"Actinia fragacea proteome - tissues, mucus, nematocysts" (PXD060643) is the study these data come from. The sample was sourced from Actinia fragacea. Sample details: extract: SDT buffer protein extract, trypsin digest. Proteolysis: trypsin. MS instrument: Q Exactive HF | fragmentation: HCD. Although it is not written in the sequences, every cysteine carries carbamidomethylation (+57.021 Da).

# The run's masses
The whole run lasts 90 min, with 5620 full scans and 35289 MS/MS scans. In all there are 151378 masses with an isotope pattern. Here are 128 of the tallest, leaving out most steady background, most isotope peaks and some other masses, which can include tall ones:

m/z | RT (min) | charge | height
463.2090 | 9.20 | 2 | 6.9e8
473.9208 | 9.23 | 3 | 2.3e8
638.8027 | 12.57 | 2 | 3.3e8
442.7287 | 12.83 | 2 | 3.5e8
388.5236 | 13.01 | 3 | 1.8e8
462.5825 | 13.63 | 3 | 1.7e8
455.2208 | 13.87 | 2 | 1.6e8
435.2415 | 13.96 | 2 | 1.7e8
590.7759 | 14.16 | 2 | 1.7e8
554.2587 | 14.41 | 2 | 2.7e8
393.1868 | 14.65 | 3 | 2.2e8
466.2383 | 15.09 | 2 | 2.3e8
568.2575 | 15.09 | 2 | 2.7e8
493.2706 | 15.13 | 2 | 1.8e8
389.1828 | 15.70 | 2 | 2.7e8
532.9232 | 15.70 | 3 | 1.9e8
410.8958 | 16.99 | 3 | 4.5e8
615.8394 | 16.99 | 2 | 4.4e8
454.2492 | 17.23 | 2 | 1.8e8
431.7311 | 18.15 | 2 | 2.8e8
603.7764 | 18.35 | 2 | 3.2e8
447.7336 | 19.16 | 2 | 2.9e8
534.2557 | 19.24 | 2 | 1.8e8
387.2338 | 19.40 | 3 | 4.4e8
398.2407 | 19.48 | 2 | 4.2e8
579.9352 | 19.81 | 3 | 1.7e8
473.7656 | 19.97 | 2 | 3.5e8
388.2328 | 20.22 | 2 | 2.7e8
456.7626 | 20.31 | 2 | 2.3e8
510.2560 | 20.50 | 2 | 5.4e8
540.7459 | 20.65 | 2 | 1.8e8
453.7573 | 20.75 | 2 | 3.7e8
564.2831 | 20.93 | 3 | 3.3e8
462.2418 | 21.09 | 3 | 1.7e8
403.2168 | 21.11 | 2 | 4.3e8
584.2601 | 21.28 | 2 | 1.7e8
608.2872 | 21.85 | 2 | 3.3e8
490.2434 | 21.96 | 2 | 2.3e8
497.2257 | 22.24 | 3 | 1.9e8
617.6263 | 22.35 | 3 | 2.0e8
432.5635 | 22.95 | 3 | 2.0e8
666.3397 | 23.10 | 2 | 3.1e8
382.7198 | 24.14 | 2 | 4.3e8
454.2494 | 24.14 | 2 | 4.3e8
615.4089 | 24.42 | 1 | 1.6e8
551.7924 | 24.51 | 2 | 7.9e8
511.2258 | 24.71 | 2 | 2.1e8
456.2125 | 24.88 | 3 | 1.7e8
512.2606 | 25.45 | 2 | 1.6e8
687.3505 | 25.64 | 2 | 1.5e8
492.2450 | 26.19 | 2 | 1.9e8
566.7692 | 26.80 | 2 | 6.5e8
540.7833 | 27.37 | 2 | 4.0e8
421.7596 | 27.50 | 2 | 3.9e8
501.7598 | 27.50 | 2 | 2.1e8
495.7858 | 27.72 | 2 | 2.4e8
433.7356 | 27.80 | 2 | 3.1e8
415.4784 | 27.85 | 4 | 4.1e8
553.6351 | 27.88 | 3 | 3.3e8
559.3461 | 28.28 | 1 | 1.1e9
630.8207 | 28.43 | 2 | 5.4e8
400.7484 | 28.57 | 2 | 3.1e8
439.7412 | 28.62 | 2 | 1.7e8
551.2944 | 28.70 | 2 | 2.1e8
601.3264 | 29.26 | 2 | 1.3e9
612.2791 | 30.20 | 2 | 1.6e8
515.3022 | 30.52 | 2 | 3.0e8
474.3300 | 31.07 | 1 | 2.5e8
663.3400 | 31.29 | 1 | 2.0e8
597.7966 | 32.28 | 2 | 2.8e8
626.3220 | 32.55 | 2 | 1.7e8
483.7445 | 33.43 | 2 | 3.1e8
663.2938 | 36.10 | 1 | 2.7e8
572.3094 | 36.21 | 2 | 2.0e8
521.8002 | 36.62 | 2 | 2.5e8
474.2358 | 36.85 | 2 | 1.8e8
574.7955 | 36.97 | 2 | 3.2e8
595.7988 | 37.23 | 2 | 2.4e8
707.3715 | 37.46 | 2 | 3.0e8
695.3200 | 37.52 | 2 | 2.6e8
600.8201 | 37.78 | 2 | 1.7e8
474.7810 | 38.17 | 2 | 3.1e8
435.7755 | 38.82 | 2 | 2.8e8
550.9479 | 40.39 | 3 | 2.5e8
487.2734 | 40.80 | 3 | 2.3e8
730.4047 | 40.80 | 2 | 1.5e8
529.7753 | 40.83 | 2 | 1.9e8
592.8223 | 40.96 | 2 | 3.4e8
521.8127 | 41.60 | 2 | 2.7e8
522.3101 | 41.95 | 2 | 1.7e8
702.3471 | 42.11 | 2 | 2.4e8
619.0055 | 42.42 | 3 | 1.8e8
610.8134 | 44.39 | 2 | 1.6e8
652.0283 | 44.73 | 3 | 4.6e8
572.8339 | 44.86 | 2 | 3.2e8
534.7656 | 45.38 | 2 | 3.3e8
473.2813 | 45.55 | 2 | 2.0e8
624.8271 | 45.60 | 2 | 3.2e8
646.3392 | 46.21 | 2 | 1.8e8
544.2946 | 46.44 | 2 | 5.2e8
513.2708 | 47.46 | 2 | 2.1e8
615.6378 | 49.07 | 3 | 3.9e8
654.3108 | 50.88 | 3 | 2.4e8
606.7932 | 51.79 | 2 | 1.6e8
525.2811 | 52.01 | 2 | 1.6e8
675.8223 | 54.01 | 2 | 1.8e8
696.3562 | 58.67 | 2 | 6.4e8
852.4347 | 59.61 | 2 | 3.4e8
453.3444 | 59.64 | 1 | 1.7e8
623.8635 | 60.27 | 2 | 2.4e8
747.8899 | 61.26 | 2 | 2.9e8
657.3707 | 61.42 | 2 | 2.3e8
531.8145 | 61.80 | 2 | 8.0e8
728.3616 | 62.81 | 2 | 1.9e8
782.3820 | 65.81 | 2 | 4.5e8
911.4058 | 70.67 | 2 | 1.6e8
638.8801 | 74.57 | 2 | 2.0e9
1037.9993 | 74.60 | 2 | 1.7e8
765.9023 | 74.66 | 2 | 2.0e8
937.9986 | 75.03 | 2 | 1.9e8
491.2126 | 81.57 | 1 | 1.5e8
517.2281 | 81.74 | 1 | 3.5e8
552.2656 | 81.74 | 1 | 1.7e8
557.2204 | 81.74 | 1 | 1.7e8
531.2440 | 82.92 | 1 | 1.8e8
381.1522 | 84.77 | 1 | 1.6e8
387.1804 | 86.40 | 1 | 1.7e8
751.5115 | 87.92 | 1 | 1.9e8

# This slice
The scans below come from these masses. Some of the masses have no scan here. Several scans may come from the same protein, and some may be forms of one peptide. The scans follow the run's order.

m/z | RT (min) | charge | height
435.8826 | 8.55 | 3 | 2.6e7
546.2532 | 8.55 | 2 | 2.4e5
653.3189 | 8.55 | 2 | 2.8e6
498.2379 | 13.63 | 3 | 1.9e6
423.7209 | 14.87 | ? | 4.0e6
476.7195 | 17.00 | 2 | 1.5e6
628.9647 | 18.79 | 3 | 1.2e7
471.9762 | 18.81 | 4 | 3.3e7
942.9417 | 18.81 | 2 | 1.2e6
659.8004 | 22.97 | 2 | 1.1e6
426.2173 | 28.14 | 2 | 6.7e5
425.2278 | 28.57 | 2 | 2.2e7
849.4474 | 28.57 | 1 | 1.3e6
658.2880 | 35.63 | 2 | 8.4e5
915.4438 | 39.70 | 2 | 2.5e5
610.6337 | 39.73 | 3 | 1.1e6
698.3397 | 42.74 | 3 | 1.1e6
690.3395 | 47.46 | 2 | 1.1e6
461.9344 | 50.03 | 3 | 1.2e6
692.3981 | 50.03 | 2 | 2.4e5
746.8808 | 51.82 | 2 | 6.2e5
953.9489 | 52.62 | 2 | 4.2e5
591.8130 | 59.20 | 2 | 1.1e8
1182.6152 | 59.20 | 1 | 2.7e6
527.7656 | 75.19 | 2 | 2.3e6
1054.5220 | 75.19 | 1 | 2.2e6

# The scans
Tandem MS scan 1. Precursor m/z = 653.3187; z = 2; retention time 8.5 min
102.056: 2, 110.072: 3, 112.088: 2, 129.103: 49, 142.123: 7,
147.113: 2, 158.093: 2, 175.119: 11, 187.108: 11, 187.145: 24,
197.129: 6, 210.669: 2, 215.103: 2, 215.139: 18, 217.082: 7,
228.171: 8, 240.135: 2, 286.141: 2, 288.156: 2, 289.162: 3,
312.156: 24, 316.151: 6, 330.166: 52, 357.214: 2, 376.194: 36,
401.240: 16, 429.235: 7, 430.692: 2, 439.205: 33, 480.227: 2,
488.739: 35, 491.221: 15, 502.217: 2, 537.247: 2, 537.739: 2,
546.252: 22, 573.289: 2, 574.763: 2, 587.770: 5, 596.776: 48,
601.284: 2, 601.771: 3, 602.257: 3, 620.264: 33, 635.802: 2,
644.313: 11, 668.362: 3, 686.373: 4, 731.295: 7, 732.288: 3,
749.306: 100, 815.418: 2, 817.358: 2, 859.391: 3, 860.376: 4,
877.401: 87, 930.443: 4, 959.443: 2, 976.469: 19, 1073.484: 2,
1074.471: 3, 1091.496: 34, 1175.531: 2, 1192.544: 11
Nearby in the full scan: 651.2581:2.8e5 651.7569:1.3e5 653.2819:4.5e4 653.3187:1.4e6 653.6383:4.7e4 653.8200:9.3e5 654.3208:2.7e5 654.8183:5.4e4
Peak identities: 175.119 [y1+], 289.162 [y2+], 376.194 [y3+], 491.221 [y4+], 620.264 [y5+], 749.306 [y6+], 877.401 [y7+], 439.205 [y7++], 976.469 [y8+], 488.739 [y8++], 1091.496 [y9+], 546.252 [y9++], 1192.544 [y10+], 596.776 [y10++], 215.139 [b2+], 330.166 [b3+], 429.235 [b4+], 686.373 [b6+], 815.418 [b7+], 930.443 [b8+], 158.093 [y1-NH3+], 602.257 [y5-H2O+], 731.295 [y6-H2O+], 859.391 [y7-H2O+], 860.376 [y7-NH3+], 430.692 [y7-NH3++], 959.443 [y8-NH3+], 480.227 [y8-NH3++], 1073.484 [y9-H2O+], 1074.471 [y9-NH3+], 537.247 [y9-H2O++], 537.739 [y9-NH3++], 587.770 [y10-H2O++], 197.129 [b2-H2O+], 312.156 [b3-H2O+], 668.362 [b6-H2O+], 187.145 [a2+], 401.240 [a4+], 644.313 [prec-H2O++], 187.108 [int(DV-CO)], 215.103 [int(DV)], 217.082 [int(TD)], 228.171 [int(VK)], 316.151 [int(TDV)], 357.214 [int(VKE)], 502.217 [int(KEED)], 102.056 [immonium E], 112.088 [immonium R-NH3]
Peptide call: ITDVKEEDSNR [99%]
Protein: Uncharacterized protein LOC116286621 (LOC116286621, A0A6P8GZW3, Actinia tenebrosa)

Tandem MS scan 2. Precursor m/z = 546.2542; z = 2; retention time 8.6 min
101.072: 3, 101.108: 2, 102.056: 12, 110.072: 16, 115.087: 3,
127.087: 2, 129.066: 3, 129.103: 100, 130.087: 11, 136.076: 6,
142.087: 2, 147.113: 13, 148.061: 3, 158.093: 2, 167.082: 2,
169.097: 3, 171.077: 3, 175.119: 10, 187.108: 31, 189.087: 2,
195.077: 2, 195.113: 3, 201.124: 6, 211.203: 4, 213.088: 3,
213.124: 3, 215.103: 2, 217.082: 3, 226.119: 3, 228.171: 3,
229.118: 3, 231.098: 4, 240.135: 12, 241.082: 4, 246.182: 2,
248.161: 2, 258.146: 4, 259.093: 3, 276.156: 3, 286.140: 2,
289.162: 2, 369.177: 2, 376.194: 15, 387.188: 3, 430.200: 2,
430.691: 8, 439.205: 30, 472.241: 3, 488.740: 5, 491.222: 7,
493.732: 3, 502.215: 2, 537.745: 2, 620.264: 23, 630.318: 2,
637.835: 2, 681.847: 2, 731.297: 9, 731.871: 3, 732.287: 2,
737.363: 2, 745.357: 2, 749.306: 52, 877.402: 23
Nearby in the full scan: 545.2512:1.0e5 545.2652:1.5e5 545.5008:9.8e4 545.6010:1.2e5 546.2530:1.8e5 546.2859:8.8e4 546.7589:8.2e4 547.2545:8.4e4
Against scan 1, this peptide measures about 214.13 Da lighter. The two peak together, so the shorter may have broken off the longer in the ion source. Recurring here: that scan's y2+, y3+, y4+, y5+, y6+, y7+, y7++ and y8++. Moved by the same mass: that scan's b4+ to 215.103 (b2+ here), b6+ to 472.241 (b4+ here).
Peak identities: 175.119 [y1+], 289.162 [y2+], 376.194 [y3+], 491.222 [y4+], 620.264 [y5+], 749.306 [y6+], 877.402 [y7+], 439.205 [y7++], 488.740 [y8++], 215.103 [b2+], 472.241 [b4+], 158.093 [y1-NH3+], 731.297 [y6-H2O+], 732.287 [y6-NH3+], 430.200 [y7-H2O++], 430.691 [y7-NH3++], 187.108 [a2+], 537.745 [prec-NH3++], 228.171 [int(VK)], 231.098 [int(EE-CO)], 240.135 [int(KE-H2O)], 241.082 [int(EE-H2O)], 258.146 [int(KE)], 259.093 [int(EE)], 369.177 [int(KEE-H2O)], 387.188 [int(KEE)], 502.215 [int(KEED)], 101.108 [immonium K], 102.056 [immonium E]
Peptide call: DVKEEDSNR [99%]
Protein: Uncharacterized protein LOC116286621 (LOC116286621, A0A6P8GZW3, Actinia tenebrosa)

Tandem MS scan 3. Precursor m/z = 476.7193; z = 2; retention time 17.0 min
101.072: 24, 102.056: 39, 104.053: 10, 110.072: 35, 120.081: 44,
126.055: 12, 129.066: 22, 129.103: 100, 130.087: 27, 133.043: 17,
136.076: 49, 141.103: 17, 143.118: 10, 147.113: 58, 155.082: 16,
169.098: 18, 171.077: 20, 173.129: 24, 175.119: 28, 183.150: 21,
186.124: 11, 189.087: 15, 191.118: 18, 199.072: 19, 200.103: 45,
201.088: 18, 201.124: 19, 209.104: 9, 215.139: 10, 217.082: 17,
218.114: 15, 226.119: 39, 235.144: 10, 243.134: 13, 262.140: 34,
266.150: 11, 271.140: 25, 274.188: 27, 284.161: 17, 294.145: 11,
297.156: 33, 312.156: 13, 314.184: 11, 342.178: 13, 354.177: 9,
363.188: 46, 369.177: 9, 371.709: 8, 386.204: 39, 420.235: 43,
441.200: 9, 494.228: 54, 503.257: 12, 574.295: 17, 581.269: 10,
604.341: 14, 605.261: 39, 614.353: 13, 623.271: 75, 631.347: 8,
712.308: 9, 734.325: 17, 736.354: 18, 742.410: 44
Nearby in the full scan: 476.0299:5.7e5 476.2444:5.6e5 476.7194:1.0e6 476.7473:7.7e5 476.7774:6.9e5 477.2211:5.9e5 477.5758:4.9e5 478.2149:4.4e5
Peak identities: 147.113 [y1+], 262.140 [y2+], 363.188 [y3+], 494.228 [y4+], 623.271 [y5+], 736.354 [y6+], 217.082 [b2+], 129.103 [y1-H2O+], 130.087 [y1-NH3+], 605.261 [y5-H2O+], 199.072 [b2-H2O+], 312.156 [b3-H2O+], 441.200 [b4-H2O+], 102.056 [a1+], 189.087 [a2+], 104.053 [immonium M]
Peptide call: ESIEMTDK [98%]
Protein: Lipoxygenase homology domain-containing protein 1-like (LOC116308302, A0A6P8J4E4, Actinia tenebrosa)
Probable co-eluting peptide: GAAAAPQPAQA, 2+, precursor 476.75. Ions: 129.066 [b2+], 200.103 [b3+], 218.114 [y2+], 271.140 [b4+], 342.178 [b5+], 386.204 [y4+]

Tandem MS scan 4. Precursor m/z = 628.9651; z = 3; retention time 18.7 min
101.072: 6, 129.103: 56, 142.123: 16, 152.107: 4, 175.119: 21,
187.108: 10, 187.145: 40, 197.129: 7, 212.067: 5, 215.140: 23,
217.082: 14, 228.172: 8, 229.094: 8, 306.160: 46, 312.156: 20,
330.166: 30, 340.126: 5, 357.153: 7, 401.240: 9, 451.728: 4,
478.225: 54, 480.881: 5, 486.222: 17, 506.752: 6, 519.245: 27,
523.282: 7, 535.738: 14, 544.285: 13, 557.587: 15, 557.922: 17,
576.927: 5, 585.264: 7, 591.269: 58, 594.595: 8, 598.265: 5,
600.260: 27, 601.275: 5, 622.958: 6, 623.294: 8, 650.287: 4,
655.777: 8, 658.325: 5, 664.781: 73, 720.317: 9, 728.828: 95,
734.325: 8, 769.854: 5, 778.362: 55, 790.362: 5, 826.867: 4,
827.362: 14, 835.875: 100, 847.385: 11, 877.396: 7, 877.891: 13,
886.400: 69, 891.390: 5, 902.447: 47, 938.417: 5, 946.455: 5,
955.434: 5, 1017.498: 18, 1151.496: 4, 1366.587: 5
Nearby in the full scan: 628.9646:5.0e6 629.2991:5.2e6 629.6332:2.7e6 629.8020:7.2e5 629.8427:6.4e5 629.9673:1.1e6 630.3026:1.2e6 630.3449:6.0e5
Compared with scan 1, the neutral mass is about 579.25 Da heavier. The peaks in common include that scan's b2+, b3+ and y1+. Shifted by that mass, divided by the ion's charge: that scan's y3+ to 955.434 (y7+ here), y7++ to 728.828 (y11++ here), y8++ to 778.362 (y12++ here), y9++ to 835.875 (y13++ here), y10++ to 886.400 (y14++ here).
Peak identities: 175.119 [y1+], 306.160 [y2+], 598.265 [y4+], 955.434 [y7+], 478.225 [y7++], 535.738 [y8++], 600.260 [y9++], 664.781 [y10++], 728.828 [y11++], 778.362 [y12++], 519.245 [y12+++], 835.875 [y13++], 557.587 [y13+++], 886.400 [y14++], 591.269 [y14+++], 215.140 [b2+], 330.166 [b3+], 790.362 [b13++], 938.417 [y7-NH3+], 655.777 [y10-H2O++], 720.317 [y11-NH3++], 769.854 [y12-NH3++], 826.867 [y13-H2O++], 827.362 [y13-NH3++], 877.396 [y14-H2O++], 877.891 [y14-NH3++], 197.129 [b2-H2O+], 312.156 [b3-H2O+], 187.145 [a2+], 622.958 [prec-H2O+++], 623.294 [prec-NH3+++], 217.082 [int(TD)], 228.172 [int(VK)], 557.922 [y13+++ M+1]
Peptide call: ITDVKEEDSNRYEMR [99%]
Protein: Uncharacterized protein LOC116286621 (LOC116286621, A0A6P8GZW3, Actinia tenebrosa)

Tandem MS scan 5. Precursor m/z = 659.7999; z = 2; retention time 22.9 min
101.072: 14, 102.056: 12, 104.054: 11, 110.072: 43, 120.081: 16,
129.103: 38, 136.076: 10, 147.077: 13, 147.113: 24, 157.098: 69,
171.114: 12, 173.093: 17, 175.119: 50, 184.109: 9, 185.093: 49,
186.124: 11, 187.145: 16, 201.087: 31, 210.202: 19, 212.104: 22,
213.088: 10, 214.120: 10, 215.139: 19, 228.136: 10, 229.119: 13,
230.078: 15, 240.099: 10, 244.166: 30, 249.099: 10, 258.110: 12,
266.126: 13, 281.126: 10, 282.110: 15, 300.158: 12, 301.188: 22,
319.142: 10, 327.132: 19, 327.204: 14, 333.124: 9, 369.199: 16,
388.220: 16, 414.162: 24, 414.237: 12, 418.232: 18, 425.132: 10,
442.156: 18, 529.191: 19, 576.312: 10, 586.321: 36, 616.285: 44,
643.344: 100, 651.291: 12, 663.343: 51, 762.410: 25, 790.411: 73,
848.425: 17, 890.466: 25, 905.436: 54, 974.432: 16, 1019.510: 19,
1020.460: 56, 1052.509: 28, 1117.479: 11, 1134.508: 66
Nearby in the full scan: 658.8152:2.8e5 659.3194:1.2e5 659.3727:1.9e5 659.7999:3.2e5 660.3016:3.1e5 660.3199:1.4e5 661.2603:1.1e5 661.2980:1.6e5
Peak identities: 147.113 [y1+], 244.166 [y2+], 301.188 [y3+], 388.220 [y4+], 586.321 [y6+], 643.344 [y7+], 790.411 [y8+], 905.436 [y9+], 1020.460 [y10+], 1134.508 [y11+], 616.285 [y12++], 185.093 [b2+], 414.162 [b4+], 529.191 [b5+], 129.103 [y1-H2O+], 1117.479 [y11-NH3+], 281.126 [b3-H2O+], 282.110 [b3-NH3+], 157.098 [a2+], 651.291 [prec-NH3++], 184.109 [int(PN-CO)], 212.104 [int(PN)], 230.078 [int(ND)], 327.132 [int(PND)], 442.156 [int(PNDD)], 120.081 [immonium F]
Peptide call: SPNDDFGPTSGPK [99%]
Protein: Lipoxygenase homology domain-containing protein 1-like (LOC116308302, A0A6P8J4E4, Actinia tenebrosa)

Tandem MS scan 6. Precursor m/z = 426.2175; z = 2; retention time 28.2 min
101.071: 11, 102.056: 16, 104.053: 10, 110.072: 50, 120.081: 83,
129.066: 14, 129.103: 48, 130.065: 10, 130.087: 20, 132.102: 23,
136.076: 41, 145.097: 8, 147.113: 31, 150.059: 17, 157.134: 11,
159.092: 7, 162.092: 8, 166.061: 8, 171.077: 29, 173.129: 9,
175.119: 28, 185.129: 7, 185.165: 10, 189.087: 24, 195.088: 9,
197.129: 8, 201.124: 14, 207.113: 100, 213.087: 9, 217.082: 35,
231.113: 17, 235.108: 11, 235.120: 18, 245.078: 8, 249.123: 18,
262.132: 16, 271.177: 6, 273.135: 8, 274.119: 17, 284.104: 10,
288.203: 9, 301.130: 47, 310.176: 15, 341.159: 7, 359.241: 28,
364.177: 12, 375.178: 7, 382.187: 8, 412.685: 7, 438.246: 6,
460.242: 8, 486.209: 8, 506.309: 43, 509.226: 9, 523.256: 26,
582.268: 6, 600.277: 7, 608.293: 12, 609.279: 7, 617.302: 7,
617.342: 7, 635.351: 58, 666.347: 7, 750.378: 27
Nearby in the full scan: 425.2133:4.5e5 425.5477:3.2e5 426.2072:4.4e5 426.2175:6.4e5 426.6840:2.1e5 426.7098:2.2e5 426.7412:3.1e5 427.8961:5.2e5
Peak identities: 175.119 [y1+], 288.203 [y2+], 359.241 [y3+], 506.309 [y4+], 635.351 [y5+], 750.378 [y6+], 217.082 [b2+], 271.177 [y2-NH3+], 617.342 [y5-H2O+], 189.087 [a2+], 102.056 [immonium E], 120.081 [immonium F]
Peptide call: TDEFAIR [99%]
Protein: Lipoxygenase homology domain-containing protein 1-like (LOC116308302, A0A6P8J4E4, Actinia tenebrosa)

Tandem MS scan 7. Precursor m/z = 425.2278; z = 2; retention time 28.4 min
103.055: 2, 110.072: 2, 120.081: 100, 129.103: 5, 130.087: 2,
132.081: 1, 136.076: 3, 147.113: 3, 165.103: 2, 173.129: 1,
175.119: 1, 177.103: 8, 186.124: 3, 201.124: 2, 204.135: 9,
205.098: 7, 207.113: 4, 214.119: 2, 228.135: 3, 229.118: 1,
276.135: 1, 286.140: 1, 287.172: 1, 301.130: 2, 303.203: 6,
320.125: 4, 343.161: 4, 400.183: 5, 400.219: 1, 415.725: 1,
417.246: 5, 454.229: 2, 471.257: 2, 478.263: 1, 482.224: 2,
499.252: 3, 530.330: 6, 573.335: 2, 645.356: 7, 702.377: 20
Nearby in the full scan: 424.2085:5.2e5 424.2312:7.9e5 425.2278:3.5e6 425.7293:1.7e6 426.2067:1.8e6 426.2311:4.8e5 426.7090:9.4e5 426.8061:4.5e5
Peak identities: 147.113 [y1+], 204.135 [y2+], 303.203 [y3+], 417.246 [y4+], 530.330 [y5+], 645.356 [y6+], 702.377 [y7+], 205.098 [b2+], 320.125 [b3+], 129.103 [y1-H2O+], 130.087 [y1-NH3+], 186.124 [y2-H2O+], 400.219 [y4-NH3+], 177.103 [a2+], 201.124 [int(DL-CO)], 214.119 [int(NV)], 228.135 [int(LN)], 229.118 [int(DL)], 286.140 [int(GDL)], 343.161 [int(DLN)], 400.183 [int(GDLN)], 120.081 [immonium F]
Peptide call: FGDLNVGK [99%]
Protein: Uncharacterized protein LOC116286621 (LOC116286621, A0A6P8GZW3, Actinia tenebrosa)

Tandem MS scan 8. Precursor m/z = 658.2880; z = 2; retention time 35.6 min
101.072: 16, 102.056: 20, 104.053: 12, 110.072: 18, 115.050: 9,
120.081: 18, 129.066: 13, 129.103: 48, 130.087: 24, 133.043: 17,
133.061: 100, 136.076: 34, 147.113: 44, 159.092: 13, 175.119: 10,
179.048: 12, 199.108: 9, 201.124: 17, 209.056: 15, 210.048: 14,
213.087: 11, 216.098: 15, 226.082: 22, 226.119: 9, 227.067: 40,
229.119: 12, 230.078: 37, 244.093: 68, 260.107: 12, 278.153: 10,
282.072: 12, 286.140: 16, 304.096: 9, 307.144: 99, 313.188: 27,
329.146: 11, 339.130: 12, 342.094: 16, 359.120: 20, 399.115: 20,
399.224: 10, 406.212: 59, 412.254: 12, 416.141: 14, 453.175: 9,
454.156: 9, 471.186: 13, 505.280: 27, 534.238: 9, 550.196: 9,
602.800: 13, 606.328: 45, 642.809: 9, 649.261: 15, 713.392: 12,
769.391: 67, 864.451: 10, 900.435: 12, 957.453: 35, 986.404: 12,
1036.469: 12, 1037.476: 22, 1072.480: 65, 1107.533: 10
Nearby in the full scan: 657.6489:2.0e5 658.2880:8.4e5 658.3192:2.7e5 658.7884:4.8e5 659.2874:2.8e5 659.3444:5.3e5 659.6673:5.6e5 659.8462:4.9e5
Peak identities: 147.113 [y1+], 307.144 [y2+], 406.212 [y3+], 505.280 [y4+], 606.328 [y5+], 769.391 [y6+], 900.435 [y7+], 957.453 [y8+], 1072.480 [y9+], 244.093 [b2+], 359.120 [b3+], 416.141 [b4+], 129.103 [y1-H2O+], 130.087 [y1-NH3+], 226.082 [b2-H2O+], 227.067 [b2-NH3+], 342.094 [b3-NH3+], 399.115 [b4-NH3+], 216.098 [a2+], 201.124 [int(TV)], 260.107 [int(VC)], 304.096 [int(DGM)], 101.072 [immonium Q], 104.053 [immonium M], 133.043 [immonium C(cam)], 136.076 [immonium Y]
Peptide call: DQDGMYTVVCK [99%]
Protein: Lipoxygenase homology domain-containing protein 1-like (LOC116308302, A0A6P8J4E4, Actinia tenebrosa)

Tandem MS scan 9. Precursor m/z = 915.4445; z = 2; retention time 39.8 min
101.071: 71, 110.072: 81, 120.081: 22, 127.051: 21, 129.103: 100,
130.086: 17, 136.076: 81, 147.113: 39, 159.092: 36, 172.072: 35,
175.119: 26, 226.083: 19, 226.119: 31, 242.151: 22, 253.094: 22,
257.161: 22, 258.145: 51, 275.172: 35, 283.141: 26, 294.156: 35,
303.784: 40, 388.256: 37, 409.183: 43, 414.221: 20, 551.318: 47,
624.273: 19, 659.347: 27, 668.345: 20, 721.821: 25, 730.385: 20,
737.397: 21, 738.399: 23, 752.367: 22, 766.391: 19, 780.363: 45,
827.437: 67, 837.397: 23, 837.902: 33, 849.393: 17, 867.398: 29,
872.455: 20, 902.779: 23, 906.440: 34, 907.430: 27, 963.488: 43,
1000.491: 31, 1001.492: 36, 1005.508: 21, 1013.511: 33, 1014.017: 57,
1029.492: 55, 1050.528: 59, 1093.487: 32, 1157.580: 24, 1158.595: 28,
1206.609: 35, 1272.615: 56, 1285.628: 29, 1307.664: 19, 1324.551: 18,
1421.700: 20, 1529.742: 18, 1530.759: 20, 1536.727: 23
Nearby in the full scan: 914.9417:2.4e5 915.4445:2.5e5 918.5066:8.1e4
Peak identities: 147.113 [y1+], 275.172 [y2+], 388.256 [y3+], 551.318 [y4+], 737.397 [y5+], 963.488 [y7+], 1050.528 [y8+], 1206.609 [y10+], 1307.664 [y11+], 1421.700 [y12+], 1536.727 [y13+], 837.397 [y14++], 294.156 [b3+], 409.183 [b4+], 624.273 [b6+], 780.363 [b8+], 867.398 [b9+], 1093.487 [b11+], 721.821 [b13++], 130.086 [y1-NH3+], 257.161 [y2-H2O+], 258.145 [y2-NH3+], 849.393 [b9-H2O+], 129.103 [a2+], 752.367 [a8+], 906.440 [prec-H2O++], 242.151 [int(LQ)], 253.094 [int(HD)], 101.071 [immonium Q], 110.072 [immonium H], 136.076 [immonium Y], 159.092 [immonium W], 837.902 [y14++ M+1]
Peptide call: VGHDNTGVSPEWYLQK [99%]
Protein: Lipoxygenase homology domain-containing protein 1-like (LOC116308302, A0A6P8J4E4, Actinia tenebrosa)

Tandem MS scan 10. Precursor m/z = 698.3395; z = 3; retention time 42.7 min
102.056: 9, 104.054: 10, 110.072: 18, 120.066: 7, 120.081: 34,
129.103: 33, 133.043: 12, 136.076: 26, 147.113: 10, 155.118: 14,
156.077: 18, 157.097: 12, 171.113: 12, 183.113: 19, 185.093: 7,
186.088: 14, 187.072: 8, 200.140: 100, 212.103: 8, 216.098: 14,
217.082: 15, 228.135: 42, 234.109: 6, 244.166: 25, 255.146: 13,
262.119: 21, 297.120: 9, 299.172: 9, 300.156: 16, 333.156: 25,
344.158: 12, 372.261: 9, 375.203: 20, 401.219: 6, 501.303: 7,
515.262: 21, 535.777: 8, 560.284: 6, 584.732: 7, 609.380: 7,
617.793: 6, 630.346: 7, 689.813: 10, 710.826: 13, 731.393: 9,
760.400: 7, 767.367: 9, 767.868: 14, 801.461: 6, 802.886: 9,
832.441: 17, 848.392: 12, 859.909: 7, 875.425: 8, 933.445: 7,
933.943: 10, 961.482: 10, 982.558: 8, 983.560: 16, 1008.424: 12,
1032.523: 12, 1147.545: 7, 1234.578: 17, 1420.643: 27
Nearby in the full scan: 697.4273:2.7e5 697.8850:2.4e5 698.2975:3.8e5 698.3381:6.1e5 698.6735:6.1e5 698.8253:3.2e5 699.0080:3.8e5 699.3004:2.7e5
Peak identities: 147.113 [y1+], 244.166 [y2+], 372.261 [y3+], 501.303 [y4+], 630.346 [y5+], 731.393 [y6+], 832.441 [y7+], 961.482 [y8+], 1032.523 [y9+], 1147.545 [y10+], 1234.578 [y11+], 617.793 [y11++], 1420.643 [y13+], 710.826 [y13++], 767.367 [y14++], 802.886 [y15++], 859.909 [y16++], 933.445 [y17++], 228.135 [b2+], 375.203 [b3+], 560.284 [b5+], 129.103 [y1-H2O+], 200.140 [a2+], 171.113 [int(LG)], 186.088 [int(NA)], 187.072 [int(GE)], 217.082 [int(ES)], 262.119 [int(FN)], 299.172 [int(NAL)], 300.156 [int(LGE)], 333.156 [int(FNA)], 102.056 [immonium E], 120.081 [immonium F], 767.868 [y14++ M+1], 933.943 [y17++ M+1]
Peptide call: NLFNALGESDAETTEEKPK [99%]
Protein: Collagen alpha-1(II) chain-like (LOC116307612, A0A6P8JA94, Actinia tenebrosa)

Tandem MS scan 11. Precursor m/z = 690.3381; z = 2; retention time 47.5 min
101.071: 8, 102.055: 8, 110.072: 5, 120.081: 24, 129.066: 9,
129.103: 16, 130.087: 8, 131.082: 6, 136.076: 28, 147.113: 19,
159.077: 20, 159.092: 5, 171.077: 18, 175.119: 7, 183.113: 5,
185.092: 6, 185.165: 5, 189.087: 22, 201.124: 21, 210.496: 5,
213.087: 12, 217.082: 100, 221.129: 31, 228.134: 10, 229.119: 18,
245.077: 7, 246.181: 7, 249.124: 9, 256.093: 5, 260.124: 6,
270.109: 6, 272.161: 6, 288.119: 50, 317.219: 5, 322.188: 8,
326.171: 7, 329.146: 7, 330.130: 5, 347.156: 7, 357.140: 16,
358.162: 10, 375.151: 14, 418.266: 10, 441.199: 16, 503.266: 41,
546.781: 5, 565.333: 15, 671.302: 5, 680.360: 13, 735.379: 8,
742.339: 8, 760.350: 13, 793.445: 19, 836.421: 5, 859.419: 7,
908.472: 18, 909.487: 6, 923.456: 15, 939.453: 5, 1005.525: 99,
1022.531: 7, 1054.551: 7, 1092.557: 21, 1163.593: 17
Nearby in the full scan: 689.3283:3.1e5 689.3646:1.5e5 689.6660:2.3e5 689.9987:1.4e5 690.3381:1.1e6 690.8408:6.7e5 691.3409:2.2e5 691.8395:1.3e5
Peak identities: 147.113 [y1+], 246.181 [y2+], 317.219 [y3+], 418.266 [y4+], 565.333 [y5+], 680.360 [y6+], 793.445 [y7+], 908.472 [y8+], 1005.525 [y9+], 503.266 [y9++], 1092.557 [y10+], 546.781 [y10++], 1163.593 [y11+], 217.082 [b2+], 288.119 [b3+], 375.151 [b4+], 129.103 [y1-H2O+], 130.087 [y1-NH3+], 270.109 [b3-H2O+], 357.140 [b4-H2O+], 189.087 [a2+], 260.124 [a3+], 347.156 [a4+], 131.082 [int(AS-CO)], 159.077 [int(AS)], 185.092 [int(SP)], 201.124 [int(DL-CO)], 213.087 [int(PD)], 221.129 [int(FT-CO)], 229.119 [int(DL)], 249.124 [int(FT)], 272.161 [int(TAV)], 326.171 [int(PDL)], 441.199 [int(PDLD)], 120.081 [immonium F]
Peptide call: TDASPDLDFTAVK [99%]
Protein: Lipoxygenase homology domain-containing protein 1-like (LOC116308302, A0A6P8J4E4, Actinia tenebrosa)

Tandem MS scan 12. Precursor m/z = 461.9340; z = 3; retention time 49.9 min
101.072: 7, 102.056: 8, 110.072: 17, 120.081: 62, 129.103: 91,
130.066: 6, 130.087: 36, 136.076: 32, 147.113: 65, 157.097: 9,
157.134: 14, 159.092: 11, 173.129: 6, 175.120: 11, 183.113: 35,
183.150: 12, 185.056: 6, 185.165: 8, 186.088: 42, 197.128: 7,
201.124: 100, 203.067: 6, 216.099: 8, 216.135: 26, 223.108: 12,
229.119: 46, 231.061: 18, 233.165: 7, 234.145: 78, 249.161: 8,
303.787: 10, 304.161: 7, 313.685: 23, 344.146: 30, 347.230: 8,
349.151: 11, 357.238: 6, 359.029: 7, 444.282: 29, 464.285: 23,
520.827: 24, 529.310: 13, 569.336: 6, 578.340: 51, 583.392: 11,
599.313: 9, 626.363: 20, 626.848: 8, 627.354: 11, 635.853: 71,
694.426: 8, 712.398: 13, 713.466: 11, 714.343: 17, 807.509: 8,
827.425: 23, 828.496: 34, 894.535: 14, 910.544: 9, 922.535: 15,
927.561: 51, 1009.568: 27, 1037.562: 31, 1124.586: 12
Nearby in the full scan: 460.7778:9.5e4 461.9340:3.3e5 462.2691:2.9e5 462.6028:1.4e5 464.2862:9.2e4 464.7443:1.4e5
Peak identities: 147.113 [y1+], 234.145 [y2+], 347.230 [y3+], 444.282 [y4+], 713.466 [y6+], 357.238 [y6++], 828.496 [y7+], 927.561 [y8+], 464.285 [y8++], 520.827 [y9++], 578.340 [y10++], 635.853 [y11++], 229.119 [b2+], 344.146 [b3+], 827.425 [b7+], 1037.562 [b9+], 129.103 [y1-H2O+], 130.087 [y1-NH3+], 216.135 [y2-H2O+], 910.544 [y8-NH3+], 569.336 [y10-H2O++], 626.848 [y11-H2O++], 201.124 [a2+], 1009.568 [a9+], 203.067 [int(DD-CO)], 231.061 [int(DD)], 627.354 [y11-H2O++ M+1]
Peptide call: LDDIVDRLPLSK [99%]
Protein: Collagen alpha-1(II) chain-like (LOC116307612, A0A6P8JA94, Actinia tenebrosa)

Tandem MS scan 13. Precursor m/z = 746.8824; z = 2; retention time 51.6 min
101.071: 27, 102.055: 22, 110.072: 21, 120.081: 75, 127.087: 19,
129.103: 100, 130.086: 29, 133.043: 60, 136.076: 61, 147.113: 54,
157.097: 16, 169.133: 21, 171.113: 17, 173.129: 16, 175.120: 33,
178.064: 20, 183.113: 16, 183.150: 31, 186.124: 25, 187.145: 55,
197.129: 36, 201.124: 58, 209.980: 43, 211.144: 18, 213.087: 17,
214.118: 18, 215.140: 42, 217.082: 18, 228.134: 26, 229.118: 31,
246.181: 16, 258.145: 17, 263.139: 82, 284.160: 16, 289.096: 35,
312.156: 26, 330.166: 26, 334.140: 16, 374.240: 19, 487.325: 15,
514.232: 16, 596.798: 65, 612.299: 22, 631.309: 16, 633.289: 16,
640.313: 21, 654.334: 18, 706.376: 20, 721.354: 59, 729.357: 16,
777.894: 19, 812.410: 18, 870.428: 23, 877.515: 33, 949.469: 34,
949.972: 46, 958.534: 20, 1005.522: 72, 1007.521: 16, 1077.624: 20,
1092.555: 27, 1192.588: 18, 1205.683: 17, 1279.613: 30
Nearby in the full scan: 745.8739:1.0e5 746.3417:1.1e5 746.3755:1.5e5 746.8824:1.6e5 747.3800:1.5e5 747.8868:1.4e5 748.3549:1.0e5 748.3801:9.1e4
Against scan 11, this peptide measures about 113.09 Da heavier. The peaks in common include that scan's y1+, y2+, y9+ and y10+. Moved by the same mass: that scan's b2+ to 330.166 (b3+ here).
Peak identities: 147.113 [y1+], 246.181 [y2+], 1005.522 [y9+], 1092.555 [y10+], 215.140 [b2+], 330.166 [b3+], 129.103 [y1-H2O+], 130.086 [y1-NH3+], 197.129 [b2-H2O+], 312.156 [b3-H2O+], 187.145 [a2+], 120.081 [immonium F]
Peptide call: LTDASPDLDFTAVK [90%]
Protein: Lipoxygenase homology domain-containing protein 1-like (LOC116308302, A0A6P8J4E4, Actinia tenebrosa)

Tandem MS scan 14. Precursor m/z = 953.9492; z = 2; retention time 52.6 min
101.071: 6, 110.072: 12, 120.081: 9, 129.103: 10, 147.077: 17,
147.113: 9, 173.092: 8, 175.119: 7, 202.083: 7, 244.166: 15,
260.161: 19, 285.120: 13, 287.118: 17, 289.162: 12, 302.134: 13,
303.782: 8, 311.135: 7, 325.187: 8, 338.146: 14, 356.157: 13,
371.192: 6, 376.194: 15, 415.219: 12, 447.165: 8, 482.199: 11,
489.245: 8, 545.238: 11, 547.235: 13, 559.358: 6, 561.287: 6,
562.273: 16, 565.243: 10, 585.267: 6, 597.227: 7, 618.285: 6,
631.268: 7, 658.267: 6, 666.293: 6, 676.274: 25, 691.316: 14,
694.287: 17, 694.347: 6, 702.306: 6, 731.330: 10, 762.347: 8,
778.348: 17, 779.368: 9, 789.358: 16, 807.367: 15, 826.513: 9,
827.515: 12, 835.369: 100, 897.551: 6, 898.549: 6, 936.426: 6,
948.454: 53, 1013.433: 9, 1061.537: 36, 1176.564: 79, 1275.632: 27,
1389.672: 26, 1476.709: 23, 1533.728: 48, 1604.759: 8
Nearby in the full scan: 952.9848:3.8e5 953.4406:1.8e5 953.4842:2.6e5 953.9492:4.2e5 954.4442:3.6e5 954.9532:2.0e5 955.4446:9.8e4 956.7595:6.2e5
Peak identities: 175.119 [y1+], 289.162 [y3+], 376.194 [y4+], 562.273 [y5+], 691.316 [y6+], 778.348 [y7+], 835.369 [y8+], 948.454 [y9+], 1061.537 [y10+], 1176.564 [y11+], 1275.632 [y12+], 1389.672 [y13+], 1476.709 [y14+], 1533.728 [y15+], 1604.759 [y16+], 202.083 [b3+], 731.330 [b9+], 285.120 [b4-H2O+], 356.157 [b5-H2O+], 173.092 [int(TA)]
Peptide call: GGSTAGSNVDLLGSEWSGGR [99%]
Protein: Lipoxygenase homology domain-containing protein 1-like (LOC116308302, A0A6P8J4E4, Actinia tenebrosa)

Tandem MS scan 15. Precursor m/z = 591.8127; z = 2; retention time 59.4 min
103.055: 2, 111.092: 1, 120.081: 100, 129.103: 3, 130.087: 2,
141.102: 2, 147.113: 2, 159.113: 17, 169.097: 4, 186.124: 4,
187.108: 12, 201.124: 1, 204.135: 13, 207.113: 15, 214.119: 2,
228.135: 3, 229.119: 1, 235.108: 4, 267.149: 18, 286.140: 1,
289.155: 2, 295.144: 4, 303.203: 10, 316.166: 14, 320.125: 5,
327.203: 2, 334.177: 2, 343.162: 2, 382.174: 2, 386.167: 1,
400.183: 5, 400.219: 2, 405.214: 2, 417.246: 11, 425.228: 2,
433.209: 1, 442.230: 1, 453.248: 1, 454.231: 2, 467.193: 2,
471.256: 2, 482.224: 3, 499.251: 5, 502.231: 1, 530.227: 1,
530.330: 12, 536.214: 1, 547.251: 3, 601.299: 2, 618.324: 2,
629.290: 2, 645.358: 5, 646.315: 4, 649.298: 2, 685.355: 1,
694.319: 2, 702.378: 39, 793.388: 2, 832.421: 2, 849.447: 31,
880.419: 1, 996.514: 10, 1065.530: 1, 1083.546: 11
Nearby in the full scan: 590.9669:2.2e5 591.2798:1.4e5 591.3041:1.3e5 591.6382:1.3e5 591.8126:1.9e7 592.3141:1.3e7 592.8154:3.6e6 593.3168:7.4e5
Compared with scan 7, the neutral mass is about 333.17 Da heavier. Shared peaks include that scan's y1+, y2+, y3+, y4+, y5+, y6+ and y7+.
Peak identities: 147.113 [y1+], 204.135 [y2+], 303.203 [y3+], 417.246 [y4+], 530.330 [y5+], 645.358 [y6+], 702.378 [y7+], 849.447 [y8+], 425.228 [y8++], 996.514 [y9+], 1083.546 [y10+], 187.108 [b2+], 334.177 [b3+], 880.419 [b8+], 129.103 [y1-H2O+], 130.087 [y1-NH3+], 186.124 [y2-H2O+], 400.219 [y4-NH3+], 685.355 [y7-NH3+], 832.421 [y8-NH3+], 1065.530 [y10-H2O+], 169.097 [b2-H2O+], 316.166 [b3-H2O+], 159.113 [a2+], 201.124 [int(DL-CO)], 207.113 [int(SF-CO)], 214.119 [int(NV)], 228.135 [int(LN)], 229.119 [int(DL)], 235.108 [int(SF)], 267.149 [int(FF-CO)], 286.140 [int(GDL)], 295.144 [int(FF)], 320.125 [int(FGD)], 327.203 [int(LNV)], 343.162 [int(DLN)], 382.174 [int(SFF)], 400.183 [int(GDLN)], 433.209 [int(FGDL)], 442.230 [int(DLNV)], 467.193 [int(FFGD)], 120.081 [immonium F]
Peptide call: VSFFGDLNVGK [99%]
Protein: Uncharacterized protein LOC116286621 (LOC116286621, A0A6P8GZW3, Actinia tenebrosa)

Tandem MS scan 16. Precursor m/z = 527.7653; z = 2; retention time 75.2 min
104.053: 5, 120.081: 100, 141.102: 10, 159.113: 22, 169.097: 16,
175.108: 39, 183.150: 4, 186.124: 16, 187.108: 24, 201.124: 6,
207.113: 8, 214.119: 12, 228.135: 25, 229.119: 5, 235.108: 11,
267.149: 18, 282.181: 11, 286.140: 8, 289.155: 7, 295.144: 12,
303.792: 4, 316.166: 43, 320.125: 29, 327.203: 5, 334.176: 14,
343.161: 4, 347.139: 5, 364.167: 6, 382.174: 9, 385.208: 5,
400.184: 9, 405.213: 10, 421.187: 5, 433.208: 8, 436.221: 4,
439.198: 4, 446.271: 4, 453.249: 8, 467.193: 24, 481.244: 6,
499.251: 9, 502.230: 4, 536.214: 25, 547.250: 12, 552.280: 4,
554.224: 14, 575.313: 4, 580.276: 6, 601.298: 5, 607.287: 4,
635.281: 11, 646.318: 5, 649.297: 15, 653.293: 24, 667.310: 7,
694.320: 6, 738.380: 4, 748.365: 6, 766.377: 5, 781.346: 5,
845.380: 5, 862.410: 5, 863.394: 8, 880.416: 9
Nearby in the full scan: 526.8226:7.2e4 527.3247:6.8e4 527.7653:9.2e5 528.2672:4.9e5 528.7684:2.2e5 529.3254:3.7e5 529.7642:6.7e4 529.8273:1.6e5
Compared with scan 15, this peptide measures about 128.09 Da lighter. Shared peaks include scan 15's b2+, b3+ and b8+. Shifted by that mass: that scan's y3+ to 175.108 (y2+ here).
Peak identities: 175.108 [y2+], 187.108 [b2+], 334.176 [b3+], 481.244 [b4+], 653.293 [b6+], 766.377 [b7+], 880.416 [b8+], 385.208 [y4-NH3+], 499.251 [y5-H2O+], 169.097 [b2-H2O+], 316.166 [b3-H2O+], 635.281 [b6-H2O+], 748.365 [b7-H2O+], 862.410 [b8-H2O+], 863.394 [b8-NH3+], 159.113 [a2+], 453.249 [a4+], 738.380 [a7+], 186.124 [int(NV-CO)], 201.124 [int(DL-CO)], 207.113 [int(SF-CO)], 214.119 [int(NV)], 228.135 [int(LN)], 229.119 [int(DL)], 235.108 [int(SF)], 267.149 [int(FF-CO)], 286.140 [int(GDL)], 295.144 [int(FF)], 320.125 [int(FGD)], 327.203 [int(LNV)], 343.161 [int(DLN)], 364.167 [int(SFF-H2O)], 382.174 [int(SFF)], 400.184 [int(GDLN)], 433.208 [int(FGDL)], 439.198 [int(SFFG)], 467.193 [int(FFGD)], 120.081 [immonium F]
Peptide call: VSFFGDLNVG [99%]
Protein: Uncharacterized protein LOC116286621 (LOC116286621, A0A6P8GZW3, Actinia tenebrosa)

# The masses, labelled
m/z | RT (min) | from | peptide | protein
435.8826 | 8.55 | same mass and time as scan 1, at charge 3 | ITDVKEEDSNR | Uncharacterized protein LOC116286621 (A0A6P8GZW3)
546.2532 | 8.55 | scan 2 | DVKEEDSNR | Uncharacterized protein LOC116286621 (A0A6P8GZW3)
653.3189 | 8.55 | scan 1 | ITDVKEEDSNR | Uncharacterized protein LOC116286621 (A0A6P8GZW3)
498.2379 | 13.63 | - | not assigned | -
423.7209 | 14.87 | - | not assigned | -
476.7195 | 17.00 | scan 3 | ESIEMTDK | Lipoxygenase homology domain-containing protein 1-like (A0A6P8J4E4)
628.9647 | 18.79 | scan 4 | ITDVKEEDSNRYEMR | Uncharacterized protein LOC116286621 (A0A6P8GZW3)
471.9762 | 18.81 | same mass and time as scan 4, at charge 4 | ITDVKEEDSNRYEMR | Uncharacterized protein LOC116286621 (A0A6P8GZW3)
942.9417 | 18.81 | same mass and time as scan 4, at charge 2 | ITDVKEEDSNRYEMR | Uncharacterized protein LOC116286621 (A0A6P8GZW3)
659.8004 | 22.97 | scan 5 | SPNDDFGPTSGPK | Lipoxygenase homology domain-containing protein 1-like (A0A6P8J4E4)
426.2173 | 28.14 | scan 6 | TDEFAIR | Lipoxygenase homology domain-containing protein 1-like (A0A6P8J4E4)
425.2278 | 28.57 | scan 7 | FGDLNVGK | Uncharacterized protein LOC116286621 (A0A6P8GZW3)
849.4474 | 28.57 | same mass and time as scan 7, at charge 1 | FGDLNVGK | Uncharacterized protein LOC116286621 (A0A6P8GZW3)
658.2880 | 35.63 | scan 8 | DQDGMYTVVCK | Lipoxygenase homology domain-containing protein 1-like (A0A6P8J4E4)
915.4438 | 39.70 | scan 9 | VGHDNTGVSPEWYLQK | Lipoxygenase homology domain-containing protein 1-like (A0A6P8J4E4)
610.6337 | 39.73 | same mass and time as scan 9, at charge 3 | VGHDNTGVSPEWYLQK | Lipoxygenase homology domain-containing protein 1-like (A0A6P8J4E4)
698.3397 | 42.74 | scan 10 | NLFNALGESDAETTEEKPK | Collagen alpha-1(II) chain-like (A0A6P8JA94)
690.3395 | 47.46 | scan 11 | TDASPDLDFTAVK | Lipoxygenase homology domain-containing protein 1-like (A0A6P8J4E4)
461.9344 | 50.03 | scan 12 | LDDIVDRLPLSK | Collagen alpha-1(II) chain-like (A0A6P8JA94)
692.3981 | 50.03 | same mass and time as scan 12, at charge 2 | LDDIVDRLPLSK | Collagen alpha-1(II) chain-like (A0A6P8JA94)
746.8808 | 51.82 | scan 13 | LTDASPDLDFTAVK | Lipoxygenase homology domain-containing protein 1-like (A0A6P8J4E4)
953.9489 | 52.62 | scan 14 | GGSTAGSNVDLLGSEWSGGR | Lipoxygenase homology domain-containing protein 1-like (A0A6P8J4E4)
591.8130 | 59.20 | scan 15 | VSFFGDLNVGK | Uncharacterized protein LOC116286621 (A0A6P8GZW3)
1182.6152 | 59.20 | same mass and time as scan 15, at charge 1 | VSFFGDLNVGK | Uncharacterized protein LOC116286621 (A0A6P8GZW3)
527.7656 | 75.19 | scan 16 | VSFFGDLNVG | Uncharacterized protein LOC116286621 (A0A6P8GZW3)
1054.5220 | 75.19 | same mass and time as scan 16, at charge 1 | VSFFGDLNVG | Uncharacterized protein LOC116286621 (A0A6P8GZW3)

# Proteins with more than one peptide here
- Scans 1, 2, 4, 7, 15 and 16: 6 peptides of Uncharacterized protein LOC116286621 (LOC116286621, A0A6P8GZW3, Actinia tenebrosa). These scans cover residues 95-105 and 110-124 of its 279 residues.
- Scans 3, 5, 6, 8, 9, 11, 13 and 14: 8 peptides of Lipoxygenase homology domain-containing protein 1-like (LOC116308302, A0A6P8J4E4, Actinia tenebrosa). These scans cover residues 87-99, 1243-1258, 1350-1356, 1403-1416, 1421-1431, 2391-2410 and 2435-2442 of its 2472 residues.
- Scans 10 and 12: 2 peptides of Collagen alpha-1(II) chain-like (LOC116307612, A0A6P8JA94, Actinia tenebrosa). These scans cover residues 1204-1222 and 1388-1399 of its 1446 residues.